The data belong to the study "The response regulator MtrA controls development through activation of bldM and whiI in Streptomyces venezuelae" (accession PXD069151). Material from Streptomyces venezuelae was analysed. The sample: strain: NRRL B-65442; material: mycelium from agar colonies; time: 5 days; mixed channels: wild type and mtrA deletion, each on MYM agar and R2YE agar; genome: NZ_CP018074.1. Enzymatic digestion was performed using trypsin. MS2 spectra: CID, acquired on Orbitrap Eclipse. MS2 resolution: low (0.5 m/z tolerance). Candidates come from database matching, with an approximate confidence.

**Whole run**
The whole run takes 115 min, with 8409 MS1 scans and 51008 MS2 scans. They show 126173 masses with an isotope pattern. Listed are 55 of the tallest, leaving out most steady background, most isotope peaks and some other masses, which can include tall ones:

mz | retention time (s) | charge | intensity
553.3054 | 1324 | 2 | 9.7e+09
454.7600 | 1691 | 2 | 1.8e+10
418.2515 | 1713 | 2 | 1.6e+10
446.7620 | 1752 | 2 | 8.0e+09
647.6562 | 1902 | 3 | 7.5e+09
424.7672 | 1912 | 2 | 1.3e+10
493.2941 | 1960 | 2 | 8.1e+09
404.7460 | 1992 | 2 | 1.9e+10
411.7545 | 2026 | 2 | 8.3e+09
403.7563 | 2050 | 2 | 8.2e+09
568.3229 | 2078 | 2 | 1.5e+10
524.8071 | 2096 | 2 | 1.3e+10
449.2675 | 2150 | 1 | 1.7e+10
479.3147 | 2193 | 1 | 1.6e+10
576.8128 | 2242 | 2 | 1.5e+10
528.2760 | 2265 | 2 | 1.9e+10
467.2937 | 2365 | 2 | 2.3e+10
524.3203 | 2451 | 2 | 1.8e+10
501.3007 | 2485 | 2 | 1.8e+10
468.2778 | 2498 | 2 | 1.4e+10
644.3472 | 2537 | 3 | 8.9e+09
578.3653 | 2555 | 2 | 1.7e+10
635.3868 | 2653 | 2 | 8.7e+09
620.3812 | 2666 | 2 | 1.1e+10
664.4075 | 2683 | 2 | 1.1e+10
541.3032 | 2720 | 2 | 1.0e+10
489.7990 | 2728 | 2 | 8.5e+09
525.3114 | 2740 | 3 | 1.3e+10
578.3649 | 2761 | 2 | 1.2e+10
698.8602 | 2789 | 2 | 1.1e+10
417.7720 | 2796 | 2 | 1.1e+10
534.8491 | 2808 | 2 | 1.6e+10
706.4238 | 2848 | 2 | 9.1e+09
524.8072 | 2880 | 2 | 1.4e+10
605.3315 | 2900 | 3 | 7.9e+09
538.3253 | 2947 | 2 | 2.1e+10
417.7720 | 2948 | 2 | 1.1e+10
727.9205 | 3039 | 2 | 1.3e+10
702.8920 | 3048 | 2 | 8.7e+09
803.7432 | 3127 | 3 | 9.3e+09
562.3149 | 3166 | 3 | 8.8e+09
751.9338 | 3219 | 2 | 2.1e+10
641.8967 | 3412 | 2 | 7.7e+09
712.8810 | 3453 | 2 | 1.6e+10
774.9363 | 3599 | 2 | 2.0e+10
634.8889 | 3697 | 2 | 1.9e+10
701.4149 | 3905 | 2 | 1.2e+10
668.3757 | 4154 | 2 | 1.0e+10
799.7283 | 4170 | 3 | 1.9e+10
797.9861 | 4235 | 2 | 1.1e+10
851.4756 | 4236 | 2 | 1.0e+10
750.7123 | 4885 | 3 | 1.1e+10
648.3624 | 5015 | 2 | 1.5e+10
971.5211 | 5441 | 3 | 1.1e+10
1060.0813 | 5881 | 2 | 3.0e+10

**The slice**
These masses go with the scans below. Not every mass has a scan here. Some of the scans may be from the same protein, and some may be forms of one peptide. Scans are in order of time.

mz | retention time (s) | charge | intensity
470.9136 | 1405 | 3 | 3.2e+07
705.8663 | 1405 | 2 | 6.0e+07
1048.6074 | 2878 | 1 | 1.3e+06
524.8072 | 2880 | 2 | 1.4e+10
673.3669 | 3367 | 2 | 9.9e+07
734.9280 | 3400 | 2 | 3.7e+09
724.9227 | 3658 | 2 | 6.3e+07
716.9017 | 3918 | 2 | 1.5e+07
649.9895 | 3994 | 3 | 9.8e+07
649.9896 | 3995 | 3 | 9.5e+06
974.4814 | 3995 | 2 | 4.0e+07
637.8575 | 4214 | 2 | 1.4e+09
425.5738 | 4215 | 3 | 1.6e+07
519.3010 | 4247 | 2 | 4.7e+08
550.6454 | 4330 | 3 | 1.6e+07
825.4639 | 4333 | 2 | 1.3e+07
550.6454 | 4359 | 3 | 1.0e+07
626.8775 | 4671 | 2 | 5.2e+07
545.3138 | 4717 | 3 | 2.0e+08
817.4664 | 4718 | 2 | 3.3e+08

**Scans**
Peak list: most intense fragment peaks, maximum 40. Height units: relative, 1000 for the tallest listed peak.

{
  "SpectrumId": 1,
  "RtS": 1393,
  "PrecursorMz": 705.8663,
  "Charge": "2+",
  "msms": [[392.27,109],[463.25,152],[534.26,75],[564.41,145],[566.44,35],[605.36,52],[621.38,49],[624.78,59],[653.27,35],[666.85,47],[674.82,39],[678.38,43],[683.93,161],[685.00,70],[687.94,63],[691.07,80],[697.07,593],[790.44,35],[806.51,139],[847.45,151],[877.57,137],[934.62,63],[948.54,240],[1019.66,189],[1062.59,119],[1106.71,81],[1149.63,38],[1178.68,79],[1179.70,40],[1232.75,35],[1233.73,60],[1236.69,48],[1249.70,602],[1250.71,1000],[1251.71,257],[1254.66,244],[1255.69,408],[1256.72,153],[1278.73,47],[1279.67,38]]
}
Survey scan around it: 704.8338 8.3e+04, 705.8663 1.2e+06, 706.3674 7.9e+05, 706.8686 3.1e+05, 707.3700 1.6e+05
Matched peaks: 392.27: b1 | 463.25: b2 | 534.26: y5 | 564.41: b3 | 605.36: y6 | 621.38: b4 | 678.38: b5 | 697.07: precursor-H2O++ | 790.44: y8 | 806.51: b6 | 847.45: y9 | 877.57: b7 | 934.62: b8 | 948.54: y10 | 1019.66: y11 | 1062.59: b9 | 1149.63: b10 | 1236.69: b11
Candidates, best first:
1. (+304.21)-SATGGQAGQSSR (99%)
Source protein: Fused response regulator/thioredoxin-disulfide reductase (DEJ51_32040, A0A5P2DY40)

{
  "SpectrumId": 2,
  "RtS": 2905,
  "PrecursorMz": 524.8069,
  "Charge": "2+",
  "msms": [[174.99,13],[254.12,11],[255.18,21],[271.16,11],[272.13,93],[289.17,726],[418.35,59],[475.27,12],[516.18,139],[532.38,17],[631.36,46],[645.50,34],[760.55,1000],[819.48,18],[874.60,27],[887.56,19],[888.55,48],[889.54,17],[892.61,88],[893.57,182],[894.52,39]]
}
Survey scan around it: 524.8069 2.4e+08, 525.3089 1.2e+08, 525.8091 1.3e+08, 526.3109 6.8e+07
Matched peaks: 271.16: y2-H2O | 272.13: y2-NH3 | 289.17: y2 | 418.35: b1 | 516.18: precursor-H2O++ | 532.38: b3 | 631.36: y6 | 645.50: b4 | 760.55: b5 | 874.60: b6
Candidates, best first:
1. (+304.21)-LGGIDNR (98%)
Source protein: Isocitrate dehydrogenase [NADP] (DEJ46_35515, A0A5P2B5Z9)

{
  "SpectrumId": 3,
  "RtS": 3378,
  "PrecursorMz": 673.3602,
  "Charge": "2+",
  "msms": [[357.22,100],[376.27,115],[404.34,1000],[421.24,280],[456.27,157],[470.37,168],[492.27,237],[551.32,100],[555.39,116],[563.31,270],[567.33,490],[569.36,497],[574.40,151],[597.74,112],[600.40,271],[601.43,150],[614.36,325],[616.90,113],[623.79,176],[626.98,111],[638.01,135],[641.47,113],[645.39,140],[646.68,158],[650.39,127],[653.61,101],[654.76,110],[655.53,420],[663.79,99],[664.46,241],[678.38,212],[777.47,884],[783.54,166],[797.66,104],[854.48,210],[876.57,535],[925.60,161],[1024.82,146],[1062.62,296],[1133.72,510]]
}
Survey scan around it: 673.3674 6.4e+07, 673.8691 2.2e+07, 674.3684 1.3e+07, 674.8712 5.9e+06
Matched peaks: 421.24: y3 | 470.37: b5 | 492.27: y4 | 551.32: b6-H2O | 563.31: y5 | 567.33: y11++ | 569.36: b6 | 650.39: b7-H2O | 664.46: precursor-H2O++ | 678.38: y6 | 777.47: y7 | 783.54: b8 | 854.48: b9 | 876.57: y8 | 925.60: b10 | 1062.62: y10 | 1133.72: y11
Candidates, best first:
1. VIAGEVVDAAVM(+15.99)R (99%)
Source protein: Isocitrate dehydrogenase [NADP] (DEJ46_35515, A0A5P2B5Z9)

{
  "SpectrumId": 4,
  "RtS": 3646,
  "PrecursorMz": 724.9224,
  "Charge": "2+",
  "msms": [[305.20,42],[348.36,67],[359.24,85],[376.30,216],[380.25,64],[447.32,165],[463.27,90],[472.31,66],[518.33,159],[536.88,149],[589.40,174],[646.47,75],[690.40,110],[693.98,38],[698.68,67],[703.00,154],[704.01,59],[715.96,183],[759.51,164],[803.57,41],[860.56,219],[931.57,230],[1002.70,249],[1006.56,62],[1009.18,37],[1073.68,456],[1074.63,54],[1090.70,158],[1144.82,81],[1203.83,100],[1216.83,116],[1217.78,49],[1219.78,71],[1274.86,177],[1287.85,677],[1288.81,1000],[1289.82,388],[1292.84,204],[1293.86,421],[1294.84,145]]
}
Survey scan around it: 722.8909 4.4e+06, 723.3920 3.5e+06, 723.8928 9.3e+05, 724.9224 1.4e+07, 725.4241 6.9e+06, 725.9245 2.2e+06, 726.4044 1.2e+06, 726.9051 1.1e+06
Matched peaks: 348.36: a1 | 359.24: y3 | 376.30: b1 | 447.32: b2 | 518.33: b3 | 589.40: y5 or b4 | 646.47: b5 | 690.40: y6 | 715.96: precursor-H2O++ | 759.51: b6 | 803.57: y7 | 860.56: y8 or b7 | 931.57: y9 | 1002.70: y10 | 1073.68: y11 | 1074.63: y11 M+1 | 1090.70: b9 | 1203.83: b10 | 1274.86: b11
Candidates, best first:
1. (+304.21)-AAAAGITTELAR (99%)
Source protein: Beta-galactosidase (DEJ46_05030, A0A5P2ANT5)

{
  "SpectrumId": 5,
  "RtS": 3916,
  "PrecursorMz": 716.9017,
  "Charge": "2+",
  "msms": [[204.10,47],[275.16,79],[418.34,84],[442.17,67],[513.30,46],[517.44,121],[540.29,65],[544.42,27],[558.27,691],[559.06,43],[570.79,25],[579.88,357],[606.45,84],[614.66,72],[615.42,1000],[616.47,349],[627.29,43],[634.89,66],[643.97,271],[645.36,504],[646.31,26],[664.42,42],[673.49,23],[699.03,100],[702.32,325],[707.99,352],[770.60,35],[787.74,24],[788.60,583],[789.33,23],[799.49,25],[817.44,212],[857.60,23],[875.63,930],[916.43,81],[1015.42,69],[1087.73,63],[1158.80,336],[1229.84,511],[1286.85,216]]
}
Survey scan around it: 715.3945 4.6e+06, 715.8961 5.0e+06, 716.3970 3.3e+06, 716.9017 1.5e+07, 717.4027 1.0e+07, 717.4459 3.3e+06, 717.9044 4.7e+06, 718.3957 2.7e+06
Matched peaks: 204.10: y2 | 275.16: y3 | 418.34: b1 | 517.44: b2 | 540.29: y6-H2O | 558.27: y6 | 627.29: y7-H2O | 645.36: y7 | 646.31: y7 M+1 | 707.99: precursor-H2O++ | 770.60: b5-H2O | 788.60: b5 | 799.49: y9-H2O | 817.44: y9 | 857.60: b6-H2O | 875.63: b6 | 916.43: y10 | 1087.73: b8 | 1158.80: b9 | 1229.84: b10 | 1286.85: b11
Candidates, best first:
1. (+304.21)-IVVTASPDAAGQ (99%)
Source protein: Stress-induced protein (DEJ46_30370, A0A5P2AYQ3)

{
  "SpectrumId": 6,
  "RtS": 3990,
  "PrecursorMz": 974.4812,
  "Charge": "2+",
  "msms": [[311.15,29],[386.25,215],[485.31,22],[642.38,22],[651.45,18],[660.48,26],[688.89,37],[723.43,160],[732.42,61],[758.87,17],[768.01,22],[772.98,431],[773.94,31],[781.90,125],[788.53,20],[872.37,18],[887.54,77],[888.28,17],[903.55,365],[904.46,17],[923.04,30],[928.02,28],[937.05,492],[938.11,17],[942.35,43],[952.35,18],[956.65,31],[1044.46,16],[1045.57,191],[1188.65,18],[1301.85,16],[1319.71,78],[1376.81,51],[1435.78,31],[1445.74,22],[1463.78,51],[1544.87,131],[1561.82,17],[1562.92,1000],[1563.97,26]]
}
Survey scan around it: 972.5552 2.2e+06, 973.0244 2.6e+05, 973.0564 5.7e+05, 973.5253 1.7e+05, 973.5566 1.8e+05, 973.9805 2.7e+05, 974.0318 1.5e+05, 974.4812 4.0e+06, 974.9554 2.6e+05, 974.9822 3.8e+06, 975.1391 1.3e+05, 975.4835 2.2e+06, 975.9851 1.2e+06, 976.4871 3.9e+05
Matched peaks: 386.25: y4 | 485.31: y5 | 660.48: b10++ | 688.89: b11++ | 723.43: b12-H2O++ | 732.42: b12++ | 772.98: b13-H2O++ | 781.90: b13++ | 788.53: b5 | 887.54: b15++ | 903.55: b6 | 904.46: b6 M+1 | 937.05: b16++ | 1045.57: y11 | 1188.65: b9 | 1319.71: b10 | 1376.81: b11 | 1445.74: b12-H2O | 1463.78: b12 | 1544.87: b13-H2O | 1562.92: b13 | 1563.97: b13 M+1
Candidates, best first:
1. (+304.21)-AHGAFDPSTMGSVPNVG (99%)
Source protein: Isocitrate dehydrogenase [NADP] (DEJ46_35515, A0A5P2B5Z9)

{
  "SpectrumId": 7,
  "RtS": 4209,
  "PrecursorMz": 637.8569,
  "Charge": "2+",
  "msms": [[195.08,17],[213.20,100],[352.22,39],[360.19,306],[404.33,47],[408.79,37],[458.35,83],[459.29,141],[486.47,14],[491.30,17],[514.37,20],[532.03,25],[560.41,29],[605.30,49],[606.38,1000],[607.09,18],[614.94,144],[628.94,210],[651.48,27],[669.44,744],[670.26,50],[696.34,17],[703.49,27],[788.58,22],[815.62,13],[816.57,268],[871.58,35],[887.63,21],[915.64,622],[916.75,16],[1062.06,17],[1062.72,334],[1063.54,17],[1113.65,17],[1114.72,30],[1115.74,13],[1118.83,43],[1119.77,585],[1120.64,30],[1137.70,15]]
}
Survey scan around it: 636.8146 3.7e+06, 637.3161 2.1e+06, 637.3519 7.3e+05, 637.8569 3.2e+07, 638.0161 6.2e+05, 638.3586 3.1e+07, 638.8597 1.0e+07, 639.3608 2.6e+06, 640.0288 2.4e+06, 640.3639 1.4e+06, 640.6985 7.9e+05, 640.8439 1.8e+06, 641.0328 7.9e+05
Matched peaks: 213.20: y2 | 360.19: y3 | 404.33: b1 | 459.29: y4 | 606.38: b3 | 628.94: precursor-H2O++ | 651.48: y6-H2O | 669.44: y6 | 670.26: y6 M+1 | 703.49: b4 | 788.58: a5 | 816.57: b5 | 871.58: y8 | 887.63: a6 | 915.64: b6 | 916.75: b6 M+1 | 1062.72: b7 | 1063.54: b7 M+1 | 1119.77: b8 | 1120.64: b8 M+1
Candidates, best first:
1. (+304.21)-VSDPIVFGH (99%)
Source protein: Isocitrate dehydrogenase [NADP] (DEJ46_35515, A0A5P2B5Z9)

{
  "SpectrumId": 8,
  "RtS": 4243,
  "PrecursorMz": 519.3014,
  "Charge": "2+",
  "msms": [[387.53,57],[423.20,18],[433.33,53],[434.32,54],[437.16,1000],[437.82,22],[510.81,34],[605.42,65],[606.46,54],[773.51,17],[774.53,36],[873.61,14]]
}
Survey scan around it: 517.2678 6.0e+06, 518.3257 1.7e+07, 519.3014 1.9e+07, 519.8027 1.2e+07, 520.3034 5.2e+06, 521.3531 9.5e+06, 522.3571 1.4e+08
Matched peaks: 433.33: y4 | 605.42: b4 | 773.51: b6
Candidates, best first:
1. (+304.21)-ATGAPAVF (80%)
Source protein: Isocitrate dehydrogenase [NADP] (DEJ46_35515, A0A5P2B5Z9), if the peptide is right

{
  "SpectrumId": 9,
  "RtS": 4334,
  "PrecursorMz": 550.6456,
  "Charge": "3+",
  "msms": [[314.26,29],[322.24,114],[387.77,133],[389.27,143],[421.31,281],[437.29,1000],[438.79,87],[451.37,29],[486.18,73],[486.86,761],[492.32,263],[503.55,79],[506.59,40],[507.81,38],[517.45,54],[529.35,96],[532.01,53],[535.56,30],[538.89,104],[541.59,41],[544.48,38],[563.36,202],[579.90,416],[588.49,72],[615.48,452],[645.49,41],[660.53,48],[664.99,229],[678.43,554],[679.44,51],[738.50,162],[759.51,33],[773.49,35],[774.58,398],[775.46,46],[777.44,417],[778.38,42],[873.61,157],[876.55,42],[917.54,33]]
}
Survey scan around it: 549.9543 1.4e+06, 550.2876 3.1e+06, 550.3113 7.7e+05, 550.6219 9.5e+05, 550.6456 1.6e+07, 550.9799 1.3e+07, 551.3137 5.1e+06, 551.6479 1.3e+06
Against scan 3, this peptide measures about 304.21 Da heavier. Shared peaks include scan 3's y3, y4, y5, y6, y7 and y8. Shifted by that mass: scan 3's b5 to 774.58, b6 to 873.61.
Matched peaks: 322.24: y2 | 387.77: b5++ | 389.27: y7++ | 421.31: y3 | 437.29: b6++ | 438.79: y8++ | 486.86: b7++ | 492.32: y4 | 503.55: y9++ | 517.45: b2 | 532.01: y10++ | 535.56: b8-H2O++ | 544.48: b8++ | 563.36: y5 | 579.90: b9++ | 588.49: b3 | 615.48: b10++ | 645.49: b4 | 664.99: b11++ | 678.43: y6 | 679.44: y6 M+1 | 738.50: b12++ | 759.51: y7-H2O | 774.58: b5 | 775.46: b5 M+1 | 777.44: y7 | 778.38: y7 M+1 | 873.61: b6 | 876.55: y8
Candidates, best first:
1. (+304.21)-VIAGEVVDAAVM(+15.99)R (99%)
Source protein: Isocitrate dehydrogenase [NADP] (DEJ46_35515, A0A5P2B5Z9)

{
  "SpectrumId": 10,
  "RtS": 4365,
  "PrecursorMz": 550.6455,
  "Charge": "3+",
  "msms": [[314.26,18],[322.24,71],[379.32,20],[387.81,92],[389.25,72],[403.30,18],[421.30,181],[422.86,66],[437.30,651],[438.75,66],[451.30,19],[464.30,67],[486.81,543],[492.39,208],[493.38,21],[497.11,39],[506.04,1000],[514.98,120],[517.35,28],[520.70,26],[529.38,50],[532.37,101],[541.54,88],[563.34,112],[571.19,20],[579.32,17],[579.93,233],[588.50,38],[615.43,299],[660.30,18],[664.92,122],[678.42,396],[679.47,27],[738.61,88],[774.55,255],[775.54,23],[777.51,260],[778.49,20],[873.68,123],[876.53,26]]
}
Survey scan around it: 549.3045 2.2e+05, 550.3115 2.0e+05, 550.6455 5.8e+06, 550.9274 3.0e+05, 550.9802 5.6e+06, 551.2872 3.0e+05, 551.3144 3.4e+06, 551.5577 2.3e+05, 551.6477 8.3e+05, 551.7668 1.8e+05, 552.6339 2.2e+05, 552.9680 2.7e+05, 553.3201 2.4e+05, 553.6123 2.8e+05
The same precursor as scan 9. Recurring here: that scan's y3, y4, y5, y6, y7, y7++, y8 and y8++.
Matched peaks: 322.24: y2 | 387.81: b5++ | 389.25: y7++ | 421.30: y3 | 437.30: b6++ | 438.75: y8++ | 486.81: b7++ | 492.39: y4 | 493.38: y4 M+1 | 517.35: b2 | 563.34: y5 | 579.93: b9++ | 588.50: b3 | 664.92: b11++ | 678.42: y6 | 679.47: y6 M+1 | 738.61: b12++ | 774.55: b5 | 775.54: b5 M+1 | 777.51: y7 | 778.49: y7 M+1 | 873.68: b6 | 876.53: y8
Candidates, best first:
1. (+304.21)-VIAGEVVDAAVM(+15.99)R (99%)
Source protein: Isocitrate dehydrogenase [NADP] (DEJ46_35515, A0A5P2B5Z9)

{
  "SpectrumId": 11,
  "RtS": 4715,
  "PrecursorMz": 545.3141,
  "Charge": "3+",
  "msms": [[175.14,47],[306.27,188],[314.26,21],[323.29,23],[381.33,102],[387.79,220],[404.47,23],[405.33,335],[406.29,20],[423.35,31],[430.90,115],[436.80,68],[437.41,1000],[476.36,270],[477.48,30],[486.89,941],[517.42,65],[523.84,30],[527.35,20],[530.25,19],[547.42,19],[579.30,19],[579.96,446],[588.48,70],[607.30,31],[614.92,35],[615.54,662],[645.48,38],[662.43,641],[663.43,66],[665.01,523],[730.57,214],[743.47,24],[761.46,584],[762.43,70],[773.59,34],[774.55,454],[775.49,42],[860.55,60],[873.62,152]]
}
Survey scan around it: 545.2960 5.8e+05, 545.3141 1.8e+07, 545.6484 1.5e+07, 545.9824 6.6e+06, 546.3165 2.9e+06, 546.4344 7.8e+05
Compared with scan 10, the neutral mass is about 15.99 Da lighter. Recurring here: that scan's b3, b5, b5++, b6, b6++, b7++, b9++ and b11++. Moved by the same mass, divided by the ion's charge: that scan's b12++ to 730.57, y2 to 306.27, y3 to 405.33, y4 to 476.36, y5 to 547.42.
Matched peaks: 175.14: y1 | 306.27: y2 | 381.33: y7++ | 387.79: b5++ | 404.47: b1 | 405.33: y3 | 406.29: y3 M+1 | 430.90: y8++ | 437.41: b6++ | 476.36: y4 | 477.48: y4 M+1 | 486.89: b7++ | 517.42: b2 | 523.84: y10++ | 547.42: y5 | 579.96: b9++ | 588.48: b3 | 615.54: b10++ | 645.48: b4 | 662.43: y6 | 663.43: y6 M+1 | 665.01: b11++ | 730.57: b12++ | 743.47: y7-H2O | 761.46: y7 | 762.43: y7 M+1 | 774.55: b5 | 775.49: b5 M+1 | 860.55: y8 | 873.62: b6
Candidates, best first:
1. (+304.21)-VIAGEVVDAAVMR (99%)
Source protein: Isocitrate dehydrogenase [NADP] (DEJ46_35515, A0A5P2B5Z9)

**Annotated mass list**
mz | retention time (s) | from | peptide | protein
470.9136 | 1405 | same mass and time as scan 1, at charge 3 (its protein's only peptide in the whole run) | (+304.21)-SATGGQAGQSSR | Fused response regulator/thioredoxin-disulfide reductase (A0A5P2DY40) (rests on one peptide)
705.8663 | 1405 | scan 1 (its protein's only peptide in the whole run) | (+304.21)-SATGGQAGQSSR | Fused response regulator/thioredoxin-disulfide reductase (A0A5P2DY40) (rests on one peptide)
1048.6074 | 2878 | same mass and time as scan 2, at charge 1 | (+304.21)-LGGIDNR | Isocitrate dehydrogenase [NADP] (A0A5P2B5Z9)
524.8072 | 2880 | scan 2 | (+304.21)-LGGIDNR | Isocitrate dehydrogenase [NADP] (A0A5P2B5Z9)
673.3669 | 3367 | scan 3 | VIAGEVVDAAVM(+15.99)R | Isocitrate dehydrogenase [NADP] (A0A5P2B5Z9)
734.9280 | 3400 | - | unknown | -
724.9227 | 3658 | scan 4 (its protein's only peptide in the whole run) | (+304.21)-AAAAGITTELAR | Beta-galactosidase (A0A5P2ANT5) (rests on one peptide)
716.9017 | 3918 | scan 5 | (+304.21)-IVVTASPDAAGQ | Stress-induced protein (A0A5P2AYQ3)
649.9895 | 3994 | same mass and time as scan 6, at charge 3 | (+304.21)-AHGAFDPSTMGSVPNVG | Isocitrate dehydrogenase [NADP] (A0A5P2B5Z9)
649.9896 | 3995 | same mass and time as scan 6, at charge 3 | (+304.21)-AHGAFDPSTMGSVPNVG | Isocitrate dehydrogenase [NADP] (A0A5P2B5Z9)
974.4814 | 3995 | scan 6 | (+304.21)-AHGAFDPSTMGSVPNVG | Isocitrate dehydrogenase [NADP] (A0A5P2B5Z9)
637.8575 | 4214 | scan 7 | (+304.21)-VSDPIVFGH | Isocitrate dehydrogenase [NADP] (A0A5P2B5Z9)
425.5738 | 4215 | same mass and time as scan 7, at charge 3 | (+304.21)-VSDPIVFGH | Isocitrate dehydrogenase [NADP] (A0A5P2B5Z9)
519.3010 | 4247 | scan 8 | (+304.21)-ATGAPAVF (uncertain) | Isocitrate dehydrogenase [NADP] (A0A5P2B5Z9), if the peptide is right
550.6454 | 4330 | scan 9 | (+304.21)-VIAGEVVDAAVM(+15.99)R | Isocitrate dehydrogenase [NADP] (A0A5P2B5Z9)
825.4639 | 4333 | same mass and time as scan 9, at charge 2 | (+304.21)-VIAGEVVDAAVM(+15.99)R | Isocitrate dehydrogenase [NADP] (A0A5P2B5Z9)
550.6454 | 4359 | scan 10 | (+304.21)-VIAGEVVDAAVM(+15.99)R | Isocitrate dehydrogenase [NADP] (A0A5P2B5Z9)
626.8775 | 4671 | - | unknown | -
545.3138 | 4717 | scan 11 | (+304.21)-VIAGEVVDAAVMR | Isocitrate dehydrogenase [NADP] (A0A5P2B5Z9)
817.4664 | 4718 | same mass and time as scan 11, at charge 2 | (+304.21)-VIAGEVVDAAVMR | Isocitrate dehydrogenase [NADP] (A0A5P2B5Z9)

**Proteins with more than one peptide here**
- Scans 2, 3, 6, 7, 9, 10 and 11: 4 peptides of Isocitrate dehydrogenase [NADP] (DEJ46_35515, A0A5P2B5Z9). These scans cover residues 216-228, 261-269, 393-409 and 649-655 of its 739 residues. Scan 8 may belong here too.